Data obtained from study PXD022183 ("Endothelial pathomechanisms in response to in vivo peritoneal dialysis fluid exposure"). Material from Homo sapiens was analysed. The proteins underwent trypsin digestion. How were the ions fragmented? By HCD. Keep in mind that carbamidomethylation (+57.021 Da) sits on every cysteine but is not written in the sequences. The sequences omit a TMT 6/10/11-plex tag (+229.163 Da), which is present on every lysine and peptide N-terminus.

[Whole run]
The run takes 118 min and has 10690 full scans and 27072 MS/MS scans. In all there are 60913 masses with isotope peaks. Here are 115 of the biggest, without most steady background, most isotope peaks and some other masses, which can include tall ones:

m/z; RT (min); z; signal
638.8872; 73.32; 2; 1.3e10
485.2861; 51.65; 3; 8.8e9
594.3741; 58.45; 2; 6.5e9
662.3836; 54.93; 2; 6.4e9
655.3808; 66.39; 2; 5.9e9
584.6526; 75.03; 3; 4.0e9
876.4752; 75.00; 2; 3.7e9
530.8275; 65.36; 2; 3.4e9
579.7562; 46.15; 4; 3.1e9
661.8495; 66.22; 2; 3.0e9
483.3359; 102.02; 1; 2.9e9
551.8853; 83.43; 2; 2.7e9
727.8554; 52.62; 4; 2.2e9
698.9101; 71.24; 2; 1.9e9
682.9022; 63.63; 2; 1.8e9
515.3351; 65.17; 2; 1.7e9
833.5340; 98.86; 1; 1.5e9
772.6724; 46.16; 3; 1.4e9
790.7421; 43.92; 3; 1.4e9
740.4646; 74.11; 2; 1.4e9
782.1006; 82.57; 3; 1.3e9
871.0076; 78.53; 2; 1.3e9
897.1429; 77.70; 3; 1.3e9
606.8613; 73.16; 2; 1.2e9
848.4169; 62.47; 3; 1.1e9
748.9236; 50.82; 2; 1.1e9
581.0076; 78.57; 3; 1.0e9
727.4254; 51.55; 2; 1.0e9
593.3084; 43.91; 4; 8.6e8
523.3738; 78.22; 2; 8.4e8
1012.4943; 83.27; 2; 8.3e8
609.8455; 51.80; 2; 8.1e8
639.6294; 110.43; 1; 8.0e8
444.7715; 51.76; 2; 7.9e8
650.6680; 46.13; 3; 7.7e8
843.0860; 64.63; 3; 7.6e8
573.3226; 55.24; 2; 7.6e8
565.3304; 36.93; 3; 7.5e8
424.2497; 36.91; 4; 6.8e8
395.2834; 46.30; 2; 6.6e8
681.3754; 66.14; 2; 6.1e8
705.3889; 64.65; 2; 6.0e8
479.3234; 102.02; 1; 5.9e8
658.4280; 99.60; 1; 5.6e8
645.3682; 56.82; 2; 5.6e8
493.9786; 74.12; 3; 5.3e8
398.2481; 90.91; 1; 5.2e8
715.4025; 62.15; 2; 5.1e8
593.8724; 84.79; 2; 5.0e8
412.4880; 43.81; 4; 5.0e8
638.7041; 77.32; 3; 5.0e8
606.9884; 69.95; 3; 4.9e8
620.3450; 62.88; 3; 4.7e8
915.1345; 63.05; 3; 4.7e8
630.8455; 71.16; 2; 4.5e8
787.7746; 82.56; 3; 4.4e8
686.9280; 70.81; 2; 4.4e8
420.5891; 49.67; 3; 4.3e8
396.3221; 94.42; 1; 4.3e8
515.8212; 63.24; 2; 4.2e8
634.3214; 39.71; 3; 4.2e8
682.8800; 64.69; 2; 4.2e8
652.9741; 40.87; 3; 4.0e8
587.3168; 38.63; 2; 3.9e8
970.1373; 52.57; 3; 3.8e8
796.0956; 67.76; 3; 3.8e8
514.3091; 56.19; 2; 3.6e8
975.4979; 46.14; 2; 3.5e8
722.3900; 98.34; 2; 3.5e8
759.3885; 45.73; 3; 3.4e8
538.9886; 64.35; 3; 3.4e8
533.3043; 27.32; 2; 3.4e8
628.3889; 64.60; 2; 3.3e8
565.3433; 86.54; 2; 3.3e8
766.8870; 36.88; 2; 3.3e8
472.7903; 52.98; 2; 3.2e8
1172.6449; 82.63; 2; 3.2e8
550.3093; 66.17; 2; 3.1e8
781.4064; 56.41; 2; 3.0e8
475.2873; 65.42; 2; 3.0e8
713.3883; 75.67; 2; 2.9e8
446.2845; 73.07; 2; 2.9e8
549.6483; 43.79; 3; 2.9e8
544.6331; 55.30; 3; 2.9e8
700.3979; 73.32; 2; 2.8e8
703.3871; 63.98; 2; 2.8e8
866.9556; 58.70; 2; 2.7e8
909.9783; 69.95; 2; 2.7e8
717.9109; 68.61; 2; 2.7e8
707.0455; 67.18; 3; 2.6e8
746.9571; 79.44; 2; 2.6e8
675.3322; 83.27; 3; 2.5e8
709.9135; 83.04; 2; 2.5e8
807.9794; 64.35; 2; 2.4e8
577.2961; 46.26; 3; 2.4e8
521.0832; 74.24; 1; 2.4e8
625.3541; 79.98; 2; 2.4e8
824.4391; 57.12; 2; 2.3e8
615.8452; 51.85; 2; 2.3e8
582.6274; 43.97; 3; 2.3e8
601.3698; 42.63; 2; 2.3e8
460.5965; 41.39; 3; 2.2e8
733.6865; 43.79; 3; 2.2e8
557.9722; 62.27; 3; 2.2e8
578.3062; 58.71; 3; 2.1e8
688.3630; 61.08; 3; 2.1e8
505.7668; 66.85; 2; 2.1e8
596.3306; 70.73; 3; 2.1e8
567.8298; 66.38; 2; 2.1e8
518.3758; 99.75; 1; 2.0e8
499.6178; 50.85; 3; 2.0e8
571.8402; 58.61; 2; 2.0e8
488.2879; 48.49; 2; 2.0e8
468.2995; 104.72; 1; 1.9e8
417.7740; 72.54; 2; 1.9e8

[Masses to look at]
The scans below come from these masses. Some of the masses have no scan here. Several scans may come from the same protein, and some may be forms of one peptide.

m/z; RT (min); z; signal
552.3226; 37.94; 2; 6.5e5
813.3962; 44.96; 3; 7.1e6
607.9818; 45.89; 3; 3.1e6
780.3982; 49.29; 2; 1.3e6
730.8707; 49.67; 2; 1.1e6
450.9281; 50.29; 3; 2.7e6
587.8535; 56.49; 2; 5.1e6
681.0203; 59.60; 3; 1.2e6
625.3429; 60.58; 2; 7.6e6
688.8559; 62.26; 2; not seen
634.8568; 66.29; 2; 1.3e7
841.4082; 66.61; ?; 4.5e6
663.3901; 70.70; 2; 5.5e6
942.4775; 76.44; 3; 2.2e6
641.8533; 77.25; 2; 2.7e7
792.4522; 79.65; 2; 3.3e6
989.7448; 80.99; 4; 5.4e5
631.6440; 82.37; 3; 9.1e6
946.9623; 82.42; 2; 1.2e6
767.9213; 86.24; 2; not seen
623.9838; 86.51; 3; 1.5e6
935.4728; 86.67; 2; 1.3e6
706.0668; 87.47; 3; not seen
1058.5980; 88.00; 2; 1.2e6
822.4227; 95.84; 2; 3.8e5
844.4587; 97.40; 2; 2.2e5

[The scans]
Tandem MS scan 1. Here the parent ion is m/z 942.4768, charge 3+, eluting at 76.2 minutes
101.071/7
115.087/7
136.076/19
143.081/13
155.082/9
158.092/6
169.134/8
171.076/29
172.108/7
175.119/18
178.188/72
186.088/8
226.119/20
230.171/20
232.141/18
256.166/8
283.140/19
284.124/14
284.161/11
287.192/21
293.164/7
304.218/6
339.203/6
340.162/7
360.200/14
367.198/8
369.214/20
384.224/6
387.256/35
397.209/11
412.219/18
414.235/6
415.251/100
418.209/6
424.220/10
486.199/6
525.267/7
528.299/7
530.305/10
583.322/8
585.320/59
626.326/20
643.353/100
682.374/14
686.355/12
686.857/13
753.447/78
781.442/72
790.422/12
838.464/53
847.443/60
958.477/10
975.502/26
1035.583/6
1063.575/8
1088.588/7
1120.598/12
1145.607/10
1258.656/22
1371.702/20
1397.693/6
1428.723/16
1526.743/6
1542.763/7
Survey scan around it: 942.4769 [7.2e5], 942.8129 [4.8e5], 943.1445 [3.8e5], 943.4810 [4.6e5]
Interpretation: GQP[+15.9949]GPVGPQGYNGP[+15.9949]P[+15.9949]GLQGFP[+15.9949]GLQGR (confidence 90%)
Protein: Collagen alpha-2(IV) chain (COL4A2, P08572)
Ions assigned:
- b2, 415.251
- y6, 643.353
- a6, 753.447
- b6, 781.442
- y8, 847.443
- b4, 585.320
- b7, 838.464
- a2, 387.256
- int P[+15.9949]G, 171.076
- y9, 975.502
- y12, 1258.656
- b1, 287.192
- tag ion, 230.171
- y6-NH3, 626.326
- y13, 1371.702
- int PQ, 226.119
- int GPQ, 283.140
- Imm-Y, 136.076
- int P[+15.9949]GLQ, 412.219
- y1, 175.119
- y2, 232.141
- y14, 1428.723
- b5, 682.374
- int GP[+15.9949]P[+15.9949], 284.124
- y3, 360.200
- y13²⁺ 13C, 686.857
- int P[+15.9949]G-CO, 143.081
- y13²⁺, 686.355
- y7, 790.422
- b10, 1120.598
- int P[+15.9949]GL, 284.161
- int P[+15.9949]P[+15.9949]GL, 397.209
- int P[+15.9949]GPVG, 424.220
- y11, 1145.607
- y5, 530.305
- y9-NH3, 958.477
- int GP, 155.082
- int QG, 186.088
- b9, 1063.575
- int P[+15.9949]GPV, 367.198
- b3, 528.299
- y10, 1088.588
- int P[+15.9949]P[+15.9949]GLQ, 525.267
- Imm-Q, 101.071
- y15, 1542.763
- int GPQG, 340.162
- y1-NH3, 158.092
- a9, 1035.583
- b12, 1397.693

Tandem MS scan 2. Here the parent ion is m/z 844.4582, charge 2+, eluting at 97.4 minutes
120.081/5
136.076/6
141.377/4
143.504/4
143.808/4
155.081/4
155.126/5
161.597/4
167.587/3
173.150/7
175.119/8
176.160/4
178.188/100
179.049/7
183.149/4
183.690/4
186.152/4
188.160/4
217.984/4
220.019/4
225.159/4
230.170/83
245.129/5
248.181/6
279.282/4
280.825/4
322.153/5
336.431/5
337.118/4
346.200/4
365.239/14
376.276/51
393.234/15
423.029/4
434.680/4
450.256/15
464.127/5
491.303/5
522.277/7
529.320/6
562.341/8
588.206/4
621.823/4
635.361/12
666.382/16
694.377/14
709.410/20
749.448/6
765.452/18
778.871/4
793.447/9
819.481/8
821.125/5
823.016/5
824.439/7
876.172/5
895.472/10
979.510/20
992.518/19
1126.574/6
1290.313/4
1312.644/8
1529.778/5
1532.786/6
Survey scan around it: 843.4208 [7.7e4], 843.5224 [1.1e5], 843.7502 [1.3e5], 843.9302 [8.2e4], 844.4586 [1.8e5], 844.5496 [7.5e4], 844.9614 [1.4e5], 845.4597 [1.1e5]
Interpretation: YGPFVADFADK (confidence 99%)
Protein: ATP synthase peripheral stalk subunit b, mitochondrial (ATP5PB, P24539)
Ions assigned:
- tag ion, 230.170
- y1, 376.276
- b7, 979.510
- y4, 709.410
- a5, 765.452
- a4, 666.382
- b2, 450.256
- b1, 393.234
- a1, 365.239
- b4, 694.377
- y6, 895.472
- b5, 793.447
- y3, 562.341
- b10, 1312.644
- y5, 824.439
- b8, 1126.574
- Imm-Y, 136.076
- y2, 491.303
- Imm-F, 120.081

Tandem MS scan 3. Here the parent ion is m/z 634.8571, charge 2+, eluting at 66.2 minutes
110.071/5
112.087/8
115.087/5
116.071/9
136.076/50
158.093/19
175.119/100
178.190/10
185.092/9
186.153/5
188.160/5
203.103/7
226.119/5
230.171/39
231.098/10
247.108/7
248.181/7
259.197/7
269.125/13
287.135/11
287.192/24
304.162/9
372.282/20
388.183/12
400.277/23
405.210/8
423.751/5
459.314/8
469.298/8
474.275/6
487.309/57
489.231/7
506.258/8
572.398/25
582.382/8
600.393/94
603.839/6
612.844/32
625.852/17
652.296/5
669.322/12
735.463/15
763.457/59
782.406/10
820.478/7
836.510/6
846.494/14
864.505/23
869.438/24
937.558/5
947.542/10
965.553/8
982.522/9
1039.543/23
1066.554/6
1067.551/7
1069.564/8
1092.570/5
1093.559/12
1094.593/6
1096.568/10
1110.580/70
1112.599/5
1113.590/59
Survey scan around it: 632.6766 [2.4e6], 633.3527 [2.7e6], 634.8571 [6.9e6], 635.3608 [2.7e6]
Interpretation: GLSLYTTER (confidence 99%)
Protein: Transformer-2 protein homolog alpha (TRA2A, Q13595) (or a close relative)
Ions assigned:
- y1, 175.119
- b4, 600.393
- b5, 763.457
- b3, 487.309
- Imm-Y, 136.076
- tag ion, 230.171
- a4, 572.398
- b1, 287.192
- y7, 869.438
- b2, 400.277
- b6, 864.505
- a2, 372.282
- y1-NH3, 158.093
- p-H2O²⁺, 625.852
- a5, 735.463
- b6-H2O, 846.494
- y3-NH3, 388.183
- y5, 669.322
- y2-NH3, 287.135
- y6, 782.406
- int TE, 231.098
- b7-H2O, 947.542
- y8, 982.522
- y2, 304.162
- int TT-H2O, 185.092
- a3, 459.314
- b4-H2O, 582.382
- b7, 965.553
- y3, 405.210
- b3-H2O, 469.298
- Imm-R-NH3, 112.087
- y4, 506.258
- y4-NH3, 489.231
- int TT, 203.103
- a1, 259.197
- b8, 1094.593
- a6, 836.510
- y5-NH3, 652.296
- a7, 937.558

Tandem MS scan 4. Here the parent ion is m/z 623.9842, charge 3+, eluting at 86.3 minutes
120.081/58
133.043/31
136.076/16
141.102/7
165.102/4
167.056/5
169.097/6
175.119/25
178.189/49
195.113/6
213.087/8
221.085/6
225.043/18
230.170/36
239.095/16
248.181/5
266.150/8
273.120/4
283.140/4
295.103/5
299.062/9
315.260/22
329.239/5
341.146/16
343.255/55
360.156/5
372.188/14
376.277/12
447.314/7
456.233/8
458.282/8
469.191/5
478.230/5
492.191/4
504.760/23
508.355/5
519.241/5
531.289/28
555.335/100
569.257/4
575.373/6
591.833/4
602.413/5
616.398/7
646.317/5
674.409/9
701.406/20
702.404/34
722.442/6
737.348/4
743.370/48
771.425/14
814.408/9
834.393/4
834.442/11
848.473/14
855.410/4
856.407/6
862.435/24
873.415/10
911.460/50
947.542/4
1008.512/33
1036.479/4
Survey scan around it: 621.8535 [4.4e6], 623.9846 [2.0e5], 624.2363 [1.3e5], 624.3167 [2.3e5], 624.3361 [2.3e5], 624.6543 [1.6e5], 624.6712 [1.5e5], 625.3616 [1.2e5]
Interpretation: IPDFCPPAPDQIDR (confidence 99%)
Protein: Dual specificity protein phosphatase 23 (DUSP23, Q9BVJ7)
Ions assigned:
- b3, 555.335
- Imm-F, 120.081
- b1, 343.255
- y8, 911.460
- y6, 743.370
- tag ion, 230.170
- b4, 702.404
- y9, 1008.512
- Imm-C(cam), 133.043
- y4, 531.289
- y1, 175.119
- b5, 862.435
- y9²⁺, 504.760
- a1, 315.260
- int PDQ, 341.146
- y6²⁺, 372.188
- a5, 834.442
- a4, 674.409
- y7, 814.408
- y8²⁺, 456.233
- y4²⁺, 266.150
- int PD, 213.087
- int PA-CO, 141.102
- int PA, 169.097
- int PP, 195.113
- y5, 646.317
- int PDF, 360.156
- int PPAPD, 478.230
- int PDQID, 569.257
- y2-NH3, 273.120

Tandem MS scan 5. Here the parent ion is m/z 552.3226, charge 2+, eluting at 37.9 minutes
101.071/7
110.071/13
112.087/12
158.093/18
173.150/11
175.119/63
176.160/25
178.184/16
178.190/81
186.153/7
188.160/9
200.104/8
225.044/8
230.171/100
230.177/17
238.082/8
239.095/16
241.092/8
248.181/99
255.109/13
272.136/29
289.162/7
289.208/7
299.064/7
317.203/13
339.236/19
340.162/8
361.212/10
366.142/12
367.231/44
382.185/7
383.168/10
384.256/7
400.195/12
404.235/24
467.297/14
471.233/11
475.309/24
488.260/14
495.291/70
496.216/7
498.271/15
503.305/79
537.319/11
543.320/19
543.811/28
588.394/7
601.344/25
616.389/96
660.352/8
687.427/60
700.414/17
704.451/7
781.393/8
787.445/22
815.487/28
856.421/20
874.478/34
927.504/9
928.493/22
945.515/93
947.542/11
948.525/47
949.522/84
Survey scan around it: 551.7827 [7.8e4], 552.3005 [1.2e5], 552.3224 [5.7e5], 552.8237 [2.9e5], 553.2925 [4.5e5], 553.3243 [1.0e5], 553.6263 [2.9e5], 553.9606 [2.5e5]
Interpretation: SSVLAQNR (confidence 99%)
Protein: Ribonuclease inhibitor (RNH1, P13489)
Ions assigned:
- tag ion, 230.171
- b4, 616.389
- b3, 503.305
- y1, 175.119
- b5, 687.427
- y2-NH3, 272.136
- p-NH3²⁺, 543.811
- b6, 815.487
- y5, 601.344
- a3, 475.309
- b2, 404.235
- y7, 787.445
- p-H2O²⁺, 543.320
- y1-NH3, 158.093
- y6, 700.414
- y4, 488.260
- b1, 317.203
- y3-NH3, 400.195
- Imm-R-NH3, 112.087
- y4-NH3, 471.233
- a1, 289.208
- a4, 588.394
- y2, 289.162
- Imm-Q, 101.071

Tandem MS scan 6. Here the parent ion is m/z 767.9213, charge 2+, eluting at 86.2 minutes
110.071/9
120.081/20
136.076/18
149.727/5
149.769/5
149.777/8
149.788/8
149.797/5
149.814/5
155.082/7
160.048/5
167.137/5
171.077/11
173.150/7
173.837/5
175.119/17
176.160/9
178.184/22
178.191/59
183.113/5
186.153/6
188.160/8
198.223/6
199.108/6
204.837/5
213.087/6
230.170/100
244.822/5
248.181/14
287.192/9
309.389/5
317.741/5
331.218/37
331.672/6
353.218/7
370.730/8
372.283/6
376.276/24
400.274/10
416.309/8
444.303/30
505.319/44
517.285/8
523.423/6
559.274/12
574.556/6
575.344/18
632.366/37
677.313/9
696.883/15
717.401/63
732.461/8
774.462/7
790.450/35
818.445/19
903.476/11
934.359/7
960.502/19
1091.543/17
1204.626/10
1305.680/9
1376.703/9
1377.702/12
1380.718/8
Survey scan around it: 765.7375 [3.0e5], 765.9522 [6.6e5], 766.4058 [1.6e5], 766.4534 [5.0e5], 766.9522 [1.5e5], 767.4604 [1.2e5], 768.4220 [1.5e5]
Interpretation: TIMGWPDEK (confidence 99%)
Protein: ATP-binding cassette sub-family A member 9 (ABCA9, Q8IUA7)
Ions assigned:
- tag ion, 230.170
- y4, 717.401
- y2, 505.319
- b4, 632.366
- b1, 331.218
- a5, 790.450
- b2, 444.303
- y1, 376.276
- y6, 960.502
- b5, 818.445
- b3, 575.344
- y7, 1091.543
- y5, 903.476
- y8, 1204.626
- a2, 416.309

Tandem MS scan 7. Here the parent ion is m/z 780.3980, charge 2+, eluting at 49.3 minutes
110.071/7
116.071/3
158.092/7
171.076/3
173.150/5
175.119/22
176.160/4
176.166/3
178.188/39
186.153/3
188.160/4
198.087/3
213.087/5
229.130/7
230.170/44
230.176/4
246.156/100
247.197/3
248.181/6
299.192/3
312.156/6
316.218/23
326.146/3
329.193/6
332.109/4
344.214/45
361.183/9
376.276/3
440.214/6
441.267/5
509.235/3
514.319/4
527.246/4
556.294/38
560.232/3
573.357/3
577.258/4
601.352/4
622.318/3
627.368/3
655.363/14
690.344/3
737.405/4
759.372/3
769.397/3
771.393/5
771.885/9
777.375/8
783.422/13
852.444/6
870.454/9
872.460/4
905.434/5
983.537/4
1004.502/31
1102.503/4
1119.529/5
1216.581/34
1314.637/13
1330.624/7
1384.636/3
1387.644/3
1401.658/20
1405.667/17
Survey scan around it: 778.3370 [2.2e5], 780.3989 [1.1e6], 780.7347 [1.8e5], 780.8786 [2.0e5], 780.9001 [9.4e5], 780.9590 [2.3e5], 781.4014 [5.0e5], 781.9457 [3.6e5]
Interpretation: NPDVQSISEDAR (confidence 99%)
Protein: Collagen alpha-1(XXVIII) chain (COL28A1, Q2UY09)
Ions assigned:
- y2, 246.156
- b1, 344.214
- tag ion, 230.170
- b3, 556.294
- y11, 1216.581
- y9, 1004.502
- a1, 316.218
- y1, 175.119
- b4, 655.363
- b10, 1314.637
- b5, 783.422
- y3, 361.183
- p-NH3²⁺, 771.885
- b6, 870.454
- y7, 777.375
- y2-NH3, 229.130
- y1-NH3, 158.092
- int PDV, 312.156
- int PDVQ, 440.214
- b6-H2O, 852.444
- int PD, 213.087
- p-H2O²⁺, 771.393
- b2, 441.267
- y10, 1119.529
- y8, 905.434
- int SED, 332.109
- y10-NH3, 1102.503
- b7, 983.537
- y5, 577.258
- int PDVQS, 527.246
- y5-NH3, 560.232
- a4, 627.368
- y6, 690.344

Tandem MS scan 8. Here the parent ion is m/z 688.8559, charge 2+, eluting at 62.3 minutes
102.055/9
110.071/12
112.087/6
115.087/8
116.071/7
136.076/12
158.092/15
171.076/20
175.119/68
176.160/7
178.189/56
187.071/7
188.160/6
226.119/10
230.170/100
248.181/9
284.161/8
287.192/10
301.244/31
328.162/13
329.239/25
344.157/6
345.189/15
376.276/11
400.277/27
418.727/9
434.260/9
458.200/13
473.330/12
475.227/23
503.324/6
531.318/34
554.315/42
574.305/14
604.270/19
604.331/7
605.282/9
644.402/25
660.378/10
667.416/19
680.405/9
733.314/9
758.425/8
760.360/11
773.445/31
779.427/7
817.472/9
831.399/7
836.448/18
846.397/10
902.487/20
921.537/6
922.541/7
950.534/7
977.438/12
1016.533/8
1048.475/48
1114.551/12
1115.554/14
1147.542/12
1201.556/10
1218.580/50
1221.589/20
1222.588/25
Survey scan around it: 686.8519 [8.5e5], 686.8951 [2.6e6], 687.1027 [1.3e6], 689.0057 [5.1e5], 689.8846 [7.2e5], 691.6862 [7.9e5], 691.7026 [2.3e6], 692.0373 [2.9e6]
Interpretation: VAMLEENGER (confidence 99%)
Protein: NudC domain-containing protein 3 (NUDCD3, Q8IVD9)
Ions assigned:
- tag ion, 230.170
- y1, 175.119
- y9, 1048.475
- b3, 531.318
- b5, 773.445
- a1, 301.244
- b2, 400.277
- b1, 329.239
- b4, 644.402
- y4, 475.227
- b6, 902.487
- y5, 604.270
- y1-NH3, 158.092
- y4-NH3, 458.200
- y8, 977.438
- y7, 846.397
- y6, 733.314
- Imm-E, 102.055
- b7, 1016.533
- Imm-R-NH3, 112.087
- a3, 503.324
- y3-NH3, 344.157

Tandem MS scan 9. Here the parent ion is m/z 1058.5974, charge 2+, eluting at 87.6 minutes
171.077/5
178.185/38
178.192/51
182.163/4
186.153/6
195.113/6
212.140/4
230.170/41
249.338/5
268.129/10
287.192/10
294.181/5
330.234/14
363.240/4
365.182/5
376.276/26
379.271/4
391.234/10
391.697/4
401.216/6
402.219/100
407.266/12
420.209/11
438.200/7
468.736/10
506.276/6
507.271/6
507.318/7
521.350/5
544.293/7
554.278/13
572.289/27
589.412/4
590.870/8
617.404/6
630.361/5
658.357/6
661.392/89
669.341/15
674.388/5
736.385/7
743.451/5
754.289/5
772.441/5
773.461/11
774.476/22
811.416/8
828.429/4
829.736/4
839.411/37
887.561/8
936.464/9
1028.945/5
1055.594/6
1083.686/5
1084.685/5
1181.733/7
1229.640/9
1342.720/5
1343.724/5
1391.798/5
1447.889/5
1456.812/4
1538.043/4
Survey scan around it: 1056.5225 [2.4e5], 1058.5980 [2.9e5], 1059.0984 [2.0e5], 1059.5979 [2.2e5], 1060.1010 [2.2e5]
Interpretation: GDP[+15.9949]GPP[+15.9949]GPPPVILPGMK (confidence 75%)
Protein: Collagen alpha-2(IV) chain (COL4A2, P08572), if the peptide is right
Ions assigned:
- b2, 402.219
- y4, 661.392
- tag ion, 230.170
- b7, 839.411
- b4, 572.289
- y1, 376.276
- y5, 774.476
- b5, 669.341
- b4-H2O, 554.278
- int PPVI, 407.266
- int PPPV, 391.234
- int P[+15.9949]GP, 268.129
- b1, 287.192
- b8, 936.464
- b11, 1229.640
- y6, 887.561
- a7, 811.416
- y9²⁺, 590.870
- int P[+15.9949]GPP[+15.9949]G, 438.200
- a4, 544.293
- y2, 507.318
- int PPPVIL, 617.404
- int PP, 195.113
- y8 13C, 1084.685
- int P[+15.9949]G, 171.077
- y8, 1083.686
- b12, 1342.720
- b12 13C, 1343.724
- int PPV, 294.181
- int PP[+15.9949]GP, 365.182

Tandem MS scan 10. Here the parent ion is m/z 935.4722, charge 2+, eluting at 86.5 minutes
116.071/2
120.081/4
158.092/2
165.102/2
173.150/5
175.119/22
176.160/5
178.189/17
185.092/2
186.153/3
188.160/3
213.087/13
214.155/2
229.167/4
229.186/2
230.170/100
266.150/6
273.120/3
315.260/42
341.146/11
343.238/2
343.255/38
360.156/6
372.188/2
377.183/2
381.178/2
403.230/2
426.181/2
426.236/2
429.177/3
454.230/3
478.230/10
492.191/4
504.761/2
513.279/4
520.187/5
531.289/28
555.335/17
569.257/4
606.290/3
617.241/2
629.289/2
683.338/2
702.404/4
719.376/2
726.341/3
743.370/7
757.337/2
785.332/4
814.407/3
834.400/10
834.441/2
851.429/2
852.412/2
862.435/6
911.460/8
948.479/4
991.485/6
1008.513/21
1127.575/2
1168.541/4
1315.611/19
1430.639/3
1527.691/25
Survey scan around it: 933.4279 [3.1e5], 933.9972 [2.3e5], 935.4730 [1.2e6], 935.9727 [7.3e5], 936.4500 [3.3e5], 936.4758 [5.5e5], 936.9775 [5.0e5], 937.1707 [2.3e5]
The same neutral mass as scan 4, at another charge and at about the same time. Recurring here: scan 4's b5, y1, y4, y6, y7, y8, y9 and y9²⁺.
Interpretation: IPDFCPPAPDQIDR (confidence 99%)
Protein: Dual specificity protein phosphatase 23 (DUSP23, Q9BVJ7)
Ions assigned:
- tag ion, 230.170
- a1, 315.260
- b1, 343.255
- y4, 531.289
- y13, 1527.691
- y1, 175.119
- y9, 1008.513
- y11, 1315.611
- b3, 555.335
- int PD, 213.087
- int PDQ, 341.146
- int PPAPD, 478.230
- y8, 911.460
- y6, 743.370
- y9-NH3, 991.485
- int PPA, 266.150
- int PDF, 360.156
- b5, 862.435
- int PDFC, 520.187
- b4, 702.404
- y4-H2O, 513.279
- y10, 1168.541
- Imm-F, 120.081
- int PDQID, 569.257
- y6-NH3, 726.341
- int PDQI, 454.230
- y7, 814.407
- y12, 1430.639
- int PPAPDQ, 606.290
- y2-NH3, 273.120
- int PD-CO, 185.092
- int CPPA, 426.181
- y9²⁺, 504.761
- a5, 834.441
- y1-NH3, 158.092
- y5-NH3, 629.289
- int PDFCP, 617.241
- int PAPD, 381.178
- b8, 1127.575
- y3, 403.230

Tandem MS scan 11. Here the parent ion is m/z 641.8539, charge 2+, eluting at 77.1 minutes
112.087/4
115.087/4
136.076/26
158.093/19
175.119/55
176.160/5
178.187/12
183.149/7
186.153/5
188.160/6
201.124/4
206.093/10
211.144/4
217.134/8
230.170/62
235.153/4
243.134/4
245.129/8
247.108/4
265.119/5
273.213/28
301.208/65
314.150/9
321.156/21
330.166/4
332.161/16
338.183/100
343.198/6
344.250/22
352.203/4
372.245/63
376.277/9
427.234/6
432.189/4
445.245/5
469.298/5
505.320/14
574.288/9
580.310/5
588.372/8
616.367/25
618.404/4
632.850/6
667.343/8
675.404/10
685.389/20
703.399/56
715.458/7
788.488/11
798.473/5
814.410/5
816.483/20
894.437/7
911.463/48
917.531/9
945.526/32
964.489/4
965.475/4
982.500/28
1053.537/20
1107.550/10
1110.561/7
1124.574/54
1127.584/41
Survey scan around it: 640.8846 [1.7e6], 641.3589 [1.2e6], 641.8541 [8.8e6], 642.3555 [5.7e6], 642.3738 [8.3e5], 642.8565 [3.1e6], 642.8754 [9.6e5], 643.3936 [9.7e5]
Interpretation: AAPFSLEYR (confidence 99%)
Protein: Inorganic pyrophosphatase (PPA1, Q15181)
Ions assigned:
- y2, 338.183
- b1, 301.208
- b2, 372.245
- tag ion, 230.170
- b5, 703.399
- y1, 175.119
- y7, 911.463
- b7, 945.526
- a1, 273.213
- y8, 982.500
- Imm-Y, 136.076
- b4, 616.367
- a2, 344.250
- y2-NH3, 321.156
- b5-H2O, 685.389
- b6, 816.483
- y1-NH3, 158.093
- int PFS, 332.161
- a6, 788.488
- a5, 675.404
- a7, 917.531
- int PFSLE, 574.288
- int PFS-H2O, 314.150
- int PF, 245.129
- int PF-CO, 217.134
- y5, 667.343
- a4, 588.372
- y7-NH3, 894.437
- p-H2O²⁺, 632.850
- y6, 814.410
- b6-H2O, 798.473
- int PFSL, 445.245
- y4, 580.310
- b3, 469.298
- Imm-R-NH3, 112.087
- int SLE, 330.166
- int SL, 201.124
- y8-NH3, 965.475
- int LE, 243.134
- y8-H2O, 964.489

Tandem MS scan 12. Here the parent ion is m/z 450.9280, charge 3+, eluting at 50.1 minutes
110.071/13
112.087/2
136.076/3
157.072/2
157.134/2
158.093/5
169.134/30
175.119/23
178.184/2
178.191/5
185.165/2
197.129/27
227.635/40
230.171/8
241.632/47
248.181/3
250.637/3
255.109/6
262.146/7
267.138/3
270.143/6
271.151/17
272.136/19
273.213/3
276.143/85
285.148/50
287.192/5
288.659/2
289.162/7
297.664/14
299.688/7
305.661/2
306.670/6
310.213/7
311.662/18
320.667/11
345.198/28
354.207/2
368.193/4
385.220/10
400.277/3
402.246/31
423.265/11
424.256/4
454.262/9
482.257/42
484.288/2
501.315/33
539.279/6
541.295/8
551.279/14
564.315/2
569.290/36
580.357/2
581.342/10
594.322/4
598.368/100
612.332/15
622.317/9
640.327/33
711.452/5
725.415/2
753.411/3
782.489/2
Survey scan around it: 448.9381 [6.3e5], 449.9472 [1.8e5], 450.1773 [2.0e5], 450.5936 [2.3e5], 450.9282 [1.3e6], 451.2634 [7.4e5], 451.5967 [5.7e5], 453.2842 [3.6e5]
Interpretation: DHSAIPVINR (confidence 99%)
Protein: Aminopeptidase N (ANPEP, P15144)
Ions assigned:
- y5, 598.368
- b3-H2O²⁺, 276.143
- b3²⁺, 285.148
- b2²⁺, 241.632
- b2, 482.257
- b3, 569.290
- b4, 640.327
- y4, 501.315
- y3, 402.246
- int PV-CO, 169.134
- b1, 345.198
- int PV, 197.129
- y1, 175.119
- y2-NH3, 272.136
- b4-H2O²⁺, 311.662
- y2-H2O, 271.151
- a4, 612.332
- b3-H2O, 551.279
- Imm-H, 110.071
- b4²⁺, 320.667
- y5-NH3, 581.342
- y3-NH3, 385.220
- a2, 454.262
- b4-H2O, 622.317
- a3, 541.295
- tag ion, 230.171
- y2, 289.162
- y5²⁺, 299.688
- int IPV, 310.213
- y6, 711.452
- y1-NH3, 158.093
- int PVIN, 424.256
- b5, 753.411
- Imm-R-NH3, 112.087
- y7, 782.489
- a5, 725.415
- y4-NH3, 484.288

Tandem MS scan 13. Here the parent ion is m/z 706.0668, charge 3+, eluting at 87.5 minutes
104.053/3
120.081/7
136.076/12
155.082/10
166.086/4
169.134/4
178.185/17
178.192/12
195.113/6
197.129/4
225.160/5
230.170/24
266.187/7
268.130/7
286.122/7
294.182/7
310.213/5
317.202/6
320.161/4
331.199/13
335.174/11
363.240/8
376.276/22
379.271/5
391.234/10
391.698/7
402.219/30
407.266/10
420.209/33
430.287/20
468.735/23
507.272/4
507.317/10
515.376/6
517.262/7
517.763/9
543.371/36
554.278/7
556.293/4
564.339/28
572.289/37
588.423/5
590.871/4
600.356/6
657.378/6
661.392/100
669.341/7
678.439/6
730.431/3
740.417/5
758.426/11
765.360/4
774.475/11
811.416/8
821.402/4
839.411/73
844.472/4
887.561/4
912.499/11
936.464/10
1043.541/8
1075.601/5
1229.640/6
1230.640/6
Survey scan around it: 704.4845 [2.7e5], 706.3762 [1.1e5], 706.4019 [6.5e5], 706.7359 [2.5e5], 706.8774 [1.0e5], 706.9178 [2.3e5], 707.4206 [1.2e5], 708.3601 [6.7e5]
Interpretation: GDP[+15.9949]GPP[+15.9949]GPPPVILPGMK (confidence 75%)
Protein: Collagen alpha-2(IV) chain (COL4A2, P08572), if the peptide is right
Ions assigned:
- y4, 661.392
- b7, 839.411
- b4, 572.289
- b2, 402.219
- y3, 564.339
- tag ion, 230.170
- y1, 376.276
- y4²⁺, 331.199
- y5, 774.475
- int GP, 155.082
- int PPVI, 407.266
- int PPPV, 391.234
- b8, 936.464
- y2, 507.317
- a7, 811.416
- int P[+15.9949]GP, 268.130
- int PPV, 294.182
- b4-H2O, 554.278
- b5, 669.341
- int PGM, 286.122
- b11 13C, 1230.640
- b11, 1229.640
- int PP, 195.113
- int PVI, 310.213
- y6, 887.561
- y9²⁺, 590.871
- int PV-CO, 169.134
- int PV, 197.129
- b7-H2O, 821.402
- Imm-M, 104.053

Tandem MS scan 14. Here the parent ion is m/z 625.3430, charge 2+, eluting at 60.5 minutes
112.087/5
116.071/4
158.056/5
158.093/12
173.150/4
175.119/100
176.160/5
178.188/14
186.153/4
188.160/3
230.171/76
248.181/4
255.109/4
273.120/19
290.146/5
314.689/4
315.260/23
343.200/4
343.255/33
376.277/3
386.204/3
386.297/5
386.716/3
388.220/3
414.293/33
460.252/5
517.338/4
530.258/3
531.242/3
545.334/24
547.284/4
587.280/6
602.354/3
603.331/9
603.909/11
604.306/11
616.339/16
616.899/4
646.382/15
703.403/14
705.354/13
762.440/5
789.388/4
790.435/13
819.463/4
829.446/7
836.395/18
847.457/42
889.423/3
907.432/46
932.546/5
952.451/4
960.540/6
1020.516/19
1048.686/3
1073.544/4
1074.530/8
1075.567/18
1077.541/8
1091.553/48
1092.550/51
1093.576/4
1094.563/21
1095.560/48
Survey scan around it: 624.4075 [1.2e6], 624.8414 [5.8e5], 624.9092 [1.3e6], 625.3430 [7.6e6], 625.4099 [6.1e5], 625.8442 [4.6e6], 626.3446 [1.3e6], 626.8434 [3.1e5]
Interpretation: LAMTGSGIDR (confidence 99%)
Protein: Carnitine O-palmitoyltransferase 1, liver isoform (CPT1A, P50416)
Ions assigned:
- y1, 175.119
- tag ion, 230.171
- y9, 907.432
- b7, 847.457
- b1, 343.255
- b2, 414.293
- b3, 545.334
- a1, 315.260
- y2-NH3, 273.120
- b9, 1075.567
- y8, 836.395
- p-H2O²⁺, 616.339
- b4, 646.382
- b5, 703.403
- y7, 705.354
- b6, 790.435
- y1-NH3, 158.093
- y6, 604.306
- b7-H2O, 829.446
- b8, 960.540
- y6-NH3, 587.280
- a8, 932.546
- y2, 290.146
- Imm-R-NH3, 112.087
- a6, 762.440
- y4, 460.252
- a2, 386.297
- a7, 819.463
- a3, 517.338
- y5, 547.284
- y5-NH3, 530.258
- y3-NH3, 386.204
- y9-H2O, 889.423

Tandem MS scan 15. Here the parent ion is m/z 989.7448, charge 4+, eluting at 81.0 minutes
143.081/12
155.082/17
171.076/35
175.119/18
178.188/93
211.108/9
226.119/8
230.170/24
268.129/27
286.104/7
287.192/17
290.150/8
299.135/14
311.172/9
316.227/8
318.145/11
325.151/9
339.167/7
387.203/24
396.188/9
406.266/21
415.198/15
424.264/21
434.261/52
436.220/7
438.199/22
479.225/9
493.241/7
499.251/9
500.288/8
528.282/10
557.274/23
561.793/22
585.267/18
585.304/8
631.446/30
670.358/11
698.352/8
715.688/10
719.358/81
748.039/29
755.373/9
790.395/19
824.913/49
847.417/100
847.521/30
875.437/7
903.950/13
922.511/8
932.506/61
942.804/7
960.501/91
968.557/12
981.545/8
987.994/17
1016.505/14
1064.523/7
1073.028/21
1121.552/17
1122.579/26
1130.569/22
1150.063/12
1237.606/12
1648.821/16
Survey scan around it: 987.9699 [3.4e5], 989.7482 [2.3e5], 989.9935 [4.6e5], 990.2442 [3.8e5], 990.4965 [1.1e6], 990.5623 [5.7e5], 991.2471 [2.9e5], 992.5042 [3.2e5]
Interpretation: GFP[+15.9949]GDAGLP[+15.9949]GPP[+15.9949]GFLGPP[+15.9949]GPAGTP[+15.9949]GQIDCDTDVKR (confidence 70%)
Protein: Collagen alpha-2(IV) chain (COL4A2, P08572), if the peptide is right
Ions assigned:
- b7, 847.417
- b8, 960.501
- b5, 719.358
- a8, 932.506
- b2, 434.261
- y12²⁺, 824.913
- int P[+15.9949]G, 171.076
- y3, 631.446
- y5, 847.521
- y19³⁺, 748.039
- int P[+15.9949]GP, 268.129
- y7, 1122.579
- tag ion, 230.170
- y7²⁺, 561.793
- b10, 1130.569
- int P[+15.9949]GPP[+15.9949]G, 438.199
- y18²⁺, 1073.028
- a2, 406.266
- y5²⁺, 424.264
- b6, 790.395
- int P[+15.9949]GPP[+15.9949]GF, 585.267
- y1, 175.119
- b1, 287.192
- y16²⁺, 987.994
- int GP, 155.082
- y19²⁺, 1121.552
- y12, 1648.821
- int PP[+15.9949]GF, 415.198
- y17²⁺, 1016.505
- int P[+15.9949]GQ, 299.135
- y14²⁺, 903.950
- y8, 1237.606
- int P[+15.9949]G-CO, 143.081
- y20²⁺, 1150.063
- int FP[+15.9949]G, 318.145
- int PP[+15.9949]GFL, 528.282
- y18³⁺, 715.688
- int PP[+15.9949], 211.108
- int GPP[+15.9949]G, 325.151
- int P[+15.9949]GPAG, 396.188
- y3²⁺, 316.227
- int PP[+15.9949]GFLG, 585.304
- int GPA, 226.119
- y18-NH3²⁺, 1064.523
- int P[+15.9949]GD, 286.104
- y25³⁺, 942.804
- int PP[+15.9949]GPAG, 493.241
- int P[+15.9949]GPA, 339.167
- y13²⁺, 875.437
- int PP[+15.9949]GPA, 436.220

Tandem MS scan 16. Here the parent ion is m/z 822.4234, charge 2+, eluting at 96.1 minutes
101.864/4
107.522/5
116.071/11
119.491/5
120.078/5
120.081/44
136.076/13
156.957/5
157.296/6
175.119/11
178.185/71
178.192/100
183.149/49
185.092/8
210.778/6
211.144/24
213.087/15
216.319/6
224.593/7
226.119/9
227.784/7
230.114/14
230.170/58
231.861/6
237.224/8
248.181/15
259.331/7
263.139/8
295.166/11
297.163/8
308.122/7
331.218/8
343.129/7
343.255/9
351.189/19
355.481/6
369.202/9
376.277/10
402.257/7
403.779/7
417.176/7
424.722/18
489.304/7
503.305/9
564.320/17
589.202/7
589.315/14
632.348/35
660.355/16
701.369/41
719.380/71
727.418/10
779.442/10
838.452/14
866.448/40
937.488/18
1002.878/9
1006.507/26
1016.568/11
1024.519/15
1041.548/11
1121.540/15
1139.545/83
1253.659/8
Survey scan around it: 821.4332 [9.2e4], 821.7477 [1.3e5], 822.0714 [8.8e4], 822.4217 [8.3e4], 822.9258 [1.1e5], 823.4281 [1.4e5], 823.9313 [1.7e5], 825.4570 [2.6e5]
Interpretation: TATESFASDPILY (confidence 99%)
Protein: Pyruvate kinase PKM (PKM, P14618)
Ions assigned:
- b9, 1139.545
- b5, 719.380
- tag ion, 230.170
- Imm-F, 120.081
- b5-H2O, 701.369
- b6, 866.448
- b4, 632.348
- b8-H2O, 1006.507
- b7, 937.488
- b9-H2O, 1121.540
- b8, 1024.519
- a6, 838.452
- Imm-Y, 136.076
- y2, 295.166
- b3, 503.305
- b1, 331.218
- b2, 402.257

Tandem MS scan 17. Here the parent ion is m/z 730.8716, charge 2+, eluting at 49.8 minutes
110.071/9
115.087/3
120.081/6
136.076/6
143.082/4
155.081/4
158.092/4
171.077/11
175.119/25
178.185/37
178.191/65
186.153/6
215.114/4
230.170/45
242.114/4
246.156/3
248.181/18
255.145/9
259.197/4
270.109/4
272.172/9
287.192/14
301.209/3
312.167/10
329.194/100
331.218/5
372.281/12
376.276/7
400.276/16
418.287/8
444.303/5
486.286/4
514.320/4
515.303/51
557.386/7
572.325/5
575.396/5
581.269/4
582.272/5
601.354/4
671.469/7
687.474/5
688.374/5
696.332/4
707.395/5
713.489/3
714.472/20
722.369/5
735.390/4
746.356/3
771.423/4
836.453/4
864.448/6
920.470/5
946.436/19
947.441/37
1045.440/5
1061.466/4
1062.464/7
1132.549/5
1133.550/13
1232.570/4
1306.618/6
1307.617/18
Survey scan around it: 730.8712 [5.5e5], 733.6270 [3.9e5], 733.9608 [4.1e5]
Interpretation: GLDGYQGPDGPR (confidence 99%)
Protein: Collagen alpha-2(IV) chain (COL4A2, P08572)
Ions assigned:
- y3, 329.194
- b3, 515.303
- tag ion, 230.170
- y1, 175.119
- y9, 946.436
- b2, 400.276
- b1, 287.192
- a2, 372.281
- y3-NH3, 312.167
- y2-NH3, 255.145
- y2, 272.172
- Imm-Y, 136.076
- a5, 707.395
- b9, 1132.549
- b4, 572.325
- b7, 920.470
- y10, 1061.466
- y6-NH3, 581.269
- y1-NH3, 158.092
- int GP, 155.081
- b5, 735.390
- int GPD, 270.109
- a1, 259.197

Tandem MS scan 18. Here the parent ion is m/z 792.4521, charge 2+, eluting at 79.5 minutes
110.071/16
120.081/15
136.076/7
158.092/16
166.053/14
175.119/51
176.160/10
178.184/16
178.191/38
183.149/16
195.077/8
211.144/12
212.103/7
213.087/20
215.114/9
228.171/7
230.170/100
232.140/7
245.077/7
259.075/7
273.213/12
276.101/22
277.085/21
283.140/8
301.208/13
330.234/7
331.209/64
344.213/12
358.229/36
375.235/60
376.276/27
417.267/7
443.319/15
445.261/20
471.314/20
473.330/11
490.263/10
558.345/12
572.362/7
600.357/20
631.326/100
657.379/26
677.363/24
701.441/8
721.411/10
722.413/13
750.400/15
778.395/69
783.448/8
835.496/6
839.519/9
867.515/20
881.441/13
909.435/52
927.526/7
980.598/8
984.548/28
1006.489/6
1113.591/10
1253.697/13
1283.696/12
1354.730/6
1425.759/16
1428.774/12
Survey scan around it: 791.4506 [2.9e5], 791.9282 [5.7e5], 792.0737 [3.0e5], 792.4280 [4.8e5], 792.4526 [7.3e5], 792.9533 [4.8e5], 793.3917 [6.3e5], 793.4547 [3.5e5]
Interpretation: AGIEGPLLASDVGR (confidence 99%)
Protein: Protein SON (SON, P18583)
Ions assigned:
- tag ion, 230.170
- y3, 331.209
- y1, 175.119
- b2, 358.229
- y10, 984.548
- b5, 657.379
- b4, 600.357
- b3, 471.314
- b7, 867.515
- y1-NH3, 158.092
- a3, 443.319
- b1, 301.208
- b11, 1253.697
- a1, 273.213
- y13, 1283.696
- y11, 1113.591
- a7, 839.519
- y2-NH3, 215.114
- b8, 980.598
- p-H2O²⁺, 783.448
- a4, 572.362
- a2, 330.234
- y9, 927.526
- y2, 232.140

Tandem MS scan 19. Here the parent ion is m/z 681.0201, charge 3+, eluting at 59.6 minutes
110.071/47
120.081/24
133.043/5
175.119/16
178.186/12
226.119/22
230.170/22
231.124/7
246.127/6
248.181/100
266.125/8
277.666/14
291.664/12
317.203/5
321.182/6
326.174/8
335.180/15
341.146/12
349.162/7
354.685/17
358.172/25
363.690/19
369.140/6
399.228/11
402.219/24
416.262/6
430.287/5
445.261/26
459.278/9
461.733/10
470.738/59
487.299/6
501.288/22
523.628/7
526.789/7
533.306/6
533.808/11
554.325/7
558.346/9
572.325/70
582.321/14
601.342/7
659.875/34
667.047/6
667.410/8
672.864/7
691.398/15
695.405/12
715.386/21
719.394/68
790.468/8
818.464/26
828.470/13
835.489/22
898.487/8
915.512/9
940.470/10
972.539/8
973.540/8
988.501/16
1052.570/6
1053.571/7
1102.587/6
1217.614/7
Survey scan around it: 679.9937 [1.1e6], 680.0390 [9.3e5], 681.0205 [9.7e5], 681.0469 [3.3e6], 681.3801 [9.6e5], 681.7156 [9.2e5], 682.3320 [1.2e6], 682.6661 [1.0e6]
Interpretation: SQHSGVDICINNAGLAR (confidence 99%)
Protein: Dehydrogenase/reductase SDR family member 11 (DHRS11, Q6UWP2)
Ions assigned:
- b7²⁺, 470.738
- Imm-H, 110.071
- b2, 445.261
- tag ion, 230.170
- y7, 715.386
- b5²⁺, 363.690
- b5-H2O²⁺, 354.685
- y1, 175.119
- y9, 988.501
- b4²⁺, 335.180
- b3, 582.321
- y8, 828.470
- b3²⁺, 291.664
- b7, 940.470
- b7-H2O²⁺, 461.733
- b4-H2O²⁺, 326.174
- a3, 554.325
- y6, 601.342
- y4, 416.262
- y5, 487.299
- b1, 317.203
- Imm-C(cam), 133.043

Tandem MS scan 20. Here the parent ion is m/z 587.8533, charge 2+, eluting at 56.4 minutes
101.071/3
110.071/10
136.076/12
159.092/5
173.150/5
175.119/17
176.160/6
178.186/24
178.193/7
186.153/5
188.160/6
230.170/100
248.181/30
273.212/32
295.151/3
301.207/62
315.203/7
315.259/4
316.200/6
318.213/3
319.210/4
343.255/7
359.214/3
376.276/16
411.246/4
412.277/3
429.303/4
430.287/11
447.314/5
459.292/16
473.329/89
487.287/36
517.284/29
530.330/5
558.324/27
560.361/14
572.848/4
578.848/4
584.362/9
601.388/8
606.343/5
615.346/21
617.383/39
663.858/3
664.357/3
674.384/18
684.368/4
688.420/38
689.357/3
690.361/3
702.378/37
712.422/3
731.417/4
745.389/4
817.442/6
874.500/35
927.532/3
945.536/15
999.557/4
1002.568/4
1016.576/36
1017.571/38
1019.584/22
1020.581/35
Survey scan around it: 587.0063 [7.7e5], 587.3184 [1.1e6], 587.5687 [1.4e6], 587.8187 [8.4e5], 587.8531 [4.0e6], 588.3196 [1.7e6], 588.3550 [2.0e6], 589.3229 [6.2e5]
Interpretation: AWAGSPK (confidence 99%)
Protein: D-3-phosphoglycerate dehydrogenase (PHGDH, O43175)
Ions assigned:
- tag ion, 230.170
- y2, 473.329
- b1, 301.207
- y4, 617.383
- y5, 688.420
- b5, 702.378
- b2, 487.287
- y6, 874.500
- a1, 273.212
- b3, 558.324
- b4, 615.346
- a5, 674.384
- y1, 376.276
- a2, 459.292
- y3, 560.361
- Imm-W, 159.092
- a3, 530.330
- b5-H2O, 684.368
- p-H2O²⁺, 578.848

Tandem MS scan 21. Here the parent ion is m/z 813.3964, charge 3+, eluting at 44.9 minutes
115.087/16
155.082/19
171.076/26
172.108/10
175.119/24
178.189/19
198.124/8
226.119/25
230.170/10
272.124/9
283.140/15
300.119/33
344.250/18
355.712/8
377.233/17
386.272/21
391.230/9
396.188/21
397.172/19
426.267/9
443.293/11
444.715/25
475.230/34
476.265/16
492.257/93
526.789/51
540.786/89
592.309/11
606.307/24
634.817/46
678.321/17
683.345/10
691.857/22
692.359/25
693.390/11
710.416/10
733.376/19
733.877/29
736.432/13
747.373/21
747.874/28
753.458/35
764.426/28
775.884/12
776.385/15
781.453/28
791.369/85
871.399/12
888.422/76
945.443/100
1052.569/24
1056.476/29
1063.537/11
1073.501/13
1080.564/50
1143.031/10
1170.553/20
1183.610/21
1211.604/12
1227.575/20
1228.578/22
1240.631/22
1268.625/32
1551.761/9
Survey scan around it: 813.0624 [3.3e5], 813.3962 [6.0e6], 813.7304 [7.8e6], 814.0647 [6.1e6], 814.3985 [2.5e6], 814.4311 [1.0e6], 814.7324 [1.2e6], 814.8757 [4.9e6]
Interpretation: RGPP[+15.9949]GAP[+15.9949]GEMGPQGPP[+15.9949]GEP[+15.9949]GFR (confidence 70%)
Protein: Collagen alpha-2(IV) chain (COL4A2, P08572), if the peptide is right
Ions assigned:
- y9, 945.443
- y4, 492.257
- b9²⁺, 540.786
- y7, 791.369
- y8, 888.422
- b9, 1080.564
- b11²⁺, 634.817
- a6, 753.458
- y4-NH3, 475.230
- int P[+15.9949]GE, 300.119
- b11, 1268.625
- y10-NH3, 1056.476
- b13²⁺ 13C, 747.874
- b6, 781.453
- b6-NH3, 764.426
- int P[+15.9949]G, 171.076
- int PQ, 226.119
- y8²⁺, 444.715
- a9, 1052.569
- b10²⁺, 606.307
- y1, 175.119
- a11, 1240.631
- y12 13C, 1228.578
- a10, 1183.610
- b1, 386.272
- y7²⁺, 396.188
- b13²⁺, 747.373
- y11, 1170.553
- y12, 1227.575
- int GP, 155.082
- int PP[+15.9949]GE, 397.172
- y6, 678.321
- b8²⁺, 476.265
- b14²⁺ 13C, 776.385
- int GPQ, 283.140
- y10, 1073.501
- b10, 1211.604
- b14²⁺, 775.884
- y8-NH3, 871.399
- b5-NH3, 693.390
- b9-NH3, 1063.537
- b2, 443.293
- tag ion, 230.170
- b12²⁺, 683.345
- b5, 710.416
- b6²⁺, 391.230
- b2-NH3, 426.267
- b5²⁺, 355.712
- int PQ-CO, 198.124

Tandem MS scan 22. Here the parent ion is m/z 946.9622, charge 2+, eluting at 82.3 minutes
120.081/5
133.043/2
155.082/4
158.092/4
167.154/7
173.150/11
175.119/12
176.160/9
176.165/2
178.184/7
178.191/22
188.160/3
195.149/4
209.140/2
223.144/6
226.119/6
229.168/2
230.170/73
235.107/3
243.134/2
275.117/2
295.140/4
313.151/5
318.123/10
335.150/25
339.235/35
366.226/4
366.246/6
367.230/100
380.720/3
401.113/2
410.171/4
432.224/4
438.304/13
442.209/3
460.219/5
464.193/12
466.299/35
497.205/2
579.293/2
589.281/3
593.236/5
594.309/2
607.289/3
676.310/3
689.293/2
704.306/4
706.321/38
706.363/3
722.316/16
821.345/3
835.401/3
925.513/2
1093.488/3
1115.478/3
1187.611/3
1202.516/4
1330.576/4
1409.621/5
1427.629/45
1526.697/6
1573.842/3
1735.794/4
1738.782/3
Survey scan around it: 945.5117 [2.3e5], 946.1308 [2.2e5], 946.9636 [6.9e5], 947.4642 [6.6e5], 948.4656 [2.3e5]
Interpretation: HVPGASFFDIEECR (confidence 99%)
Protein: Thiosulfate sulfurtransferase (TST, Q16762)
Ions assigned:
- b1, 367.230
- tag ion, 230.170
- y12, 1427.629
- y5, 706.321
- a1, 339.235
- b2, 466.299
- y2, 335.150
- a2, 438.304
- y3, 464.193
- y1, 175.119
- y2-NH3, 318.123
- y13, 1526.697
- int PGA, 226.119
- Imm-F, 120.081
- y4, 593.236
- int PGASF, 460.219
- int PGAS, 313.151
- y12-H2O, 1409.621
- int FFD, 410.171
- y9, 1202.516
- int PG, 155.082
- y1-NH3, 158.092
- y11, 1330.576
- y6, 821.345
- int SF, 235.107
- b9, 1187.611
- int PGASFF, 607.289
- y8, 1115.478
- b11-H2O²⁺, 706.363
- y5-NH3, 689.293
- b9²⁺, 594.309
- int SFFD, 497.205
- b7, 925.513
- Imm-C(cam), 133.043
- int IE, 243.134

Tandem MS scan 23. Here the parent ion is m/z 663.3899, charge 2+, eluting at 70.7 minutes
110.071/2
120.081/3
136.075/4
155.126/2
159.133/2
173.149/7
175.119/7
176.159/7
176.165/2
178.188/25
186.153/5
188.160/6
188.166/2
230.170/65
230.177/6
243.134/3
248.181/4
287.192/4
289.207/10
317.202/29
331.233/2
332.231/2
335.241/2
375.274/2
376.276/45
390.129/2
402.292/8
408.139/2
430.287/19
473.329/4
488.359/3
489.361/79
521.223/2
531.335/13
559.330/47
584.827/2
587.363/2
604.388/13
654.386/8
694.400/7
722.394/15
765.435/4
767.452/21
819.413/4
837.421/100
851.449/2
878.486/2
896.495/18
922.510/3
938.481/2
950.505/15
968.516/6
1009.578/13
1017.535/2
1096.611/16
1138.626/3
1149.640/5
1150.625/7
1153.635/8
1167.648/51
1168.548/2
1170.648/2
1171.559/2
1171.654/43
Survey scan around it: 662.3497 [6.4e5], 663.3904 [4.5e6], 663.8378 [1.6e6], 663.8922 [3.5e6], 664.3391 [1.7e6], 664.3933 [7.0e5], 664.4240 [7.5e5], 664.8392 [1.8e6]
Interpretation: SLEYDIK (confidence 99%)
Protein: Collagen alpha-1(XXVIII) chain (COL28A1, Q2UY09)
Ions assigned:
- b5, 837.421
- y2, 489.361
- tag ion, 230.170
- b3, 559.330
- y1, 376.276
- b1, 317.202
- y4, 767.452
- b2, 430.287
- y5, 896.495
- b6, 950.505
- b4, 722.394
- y3, 604.388
- a3, 531.335
- y6, 1009.578
- a1, 289.207
- a2, 402.292
- p-H2O²⁺, 654.386
- a4, 694.400
- b5-H2O, 819.413
- Imm-Y, 136.075
- a6, 922.510
- int LE, 243.134
- int EYD, 408.139
- y3-NH3, 587.363
- y5-H2O, 878.486
- int EYD-H2O, 390.129
- int LEYD, 521.223

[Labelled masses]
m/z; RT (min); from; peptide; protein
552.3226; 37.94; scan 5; SSVLAQNR; RNH1
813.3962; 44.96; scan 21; RGPP[+15.9949]GAP[+15.9949]GEMGPQGPP[+15.9949]GEP[+15.9949]GFR (uncertain); COL4A2, if the peptide is right
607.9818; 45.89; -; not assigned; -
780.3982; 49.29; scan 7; NPDVQSISEDAR; COL28A1
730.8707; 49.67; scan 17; GLDGYQGPDGPR; COL4A2
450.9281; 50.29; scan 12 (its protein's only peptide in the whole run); DHSAIPVINR; ANPEP (rests on one peptide)
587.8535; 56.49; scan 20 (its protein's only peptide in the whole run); AWAGSPK; PHGDH (rests on one peptide)
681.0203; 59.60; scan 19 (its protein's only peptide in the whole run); SQHSGVDICINNAGLAR; DHRS11 (rests on one peptide)
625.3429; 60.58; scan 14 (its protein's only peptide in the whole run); LAMTGSGIDR; CPT1A (rests on one peptide)
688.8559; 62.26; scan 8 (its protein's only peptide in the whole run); VAMLEENGER; NUDCD3 (rests on one peptide)
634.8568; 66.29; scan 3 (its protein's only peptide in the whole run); GLSLYTTER; TRA2A (or a close relative) (rests on one peptide)
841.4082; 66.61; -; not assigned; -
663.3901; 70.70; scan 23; SLEYDIK; COL28A1
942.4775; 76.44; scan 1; GQP[+15.9949]GPVGPQGYNGP[+15.9949]P[+15.9949]GLQGFP[+15.9949]GLQGR; COL4A2
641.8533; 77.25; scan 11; AAPFSLEYR; PPA1
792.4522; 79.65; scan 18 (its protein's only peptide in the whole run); AGIEGPLLASDVGR; SON (rests on one peptide)
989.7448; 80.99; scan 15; GFP[+15.9949]GDAGLP[+15.9949]GPP[+15.9949]GFLGPP[+15.9949]GPAGTP[+15.9949]GQIDCDTDVKR (uncertain); COL4A2, if the peptide is right
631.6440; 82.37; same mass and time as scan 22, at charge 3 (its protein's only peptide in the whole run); HVPGASFFDIEECR; TST (rests on one peptide)
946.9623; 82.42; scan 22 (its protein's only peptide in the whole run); HVPGASFFDIEECR; TST (rests on one peptide)
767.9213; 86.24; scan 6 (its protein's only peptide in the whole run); TIMGWPDEK; ABCA9 (rests on one peptide)
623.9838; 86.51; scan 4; IPDFCPPAPDQIDR; DUSP23
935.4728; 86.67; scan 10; IPDFCPPAPDQIDR; DUSP23
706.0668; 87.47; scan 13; GDP[+15.9949]GPP[+15.9949]GPPPVILPGMK (uncertain); COL4A2, if the peptide is right
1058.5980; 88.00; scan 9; GDP[+15.9949]GPP[+15.9949]GPPPVILPGMK (uncertain); COL4A2, if the peptide is right
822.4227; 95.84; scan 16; TATESFASDPILY; PKM
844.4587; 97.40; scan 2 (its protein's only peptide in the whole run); YGPFVADFADK; ATP5PB (rests on one peptide)

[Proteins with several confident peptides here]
- Scans 1 and 17: 2 peptides of Collagen alpha-2(IV) chain (COL4A2, P08572). These scans cover residues 61-86 and 323-334 of its 1712 residues. Scans 9, 13, 15 and 21 may belong here too.
- Scans 7 and 23: 2 peptides of Collagen alpha-1(XXVIII) chain (COL28A1, Q2UY09). These scans cover residues 86-92 and 168-179 of its 1125 residues.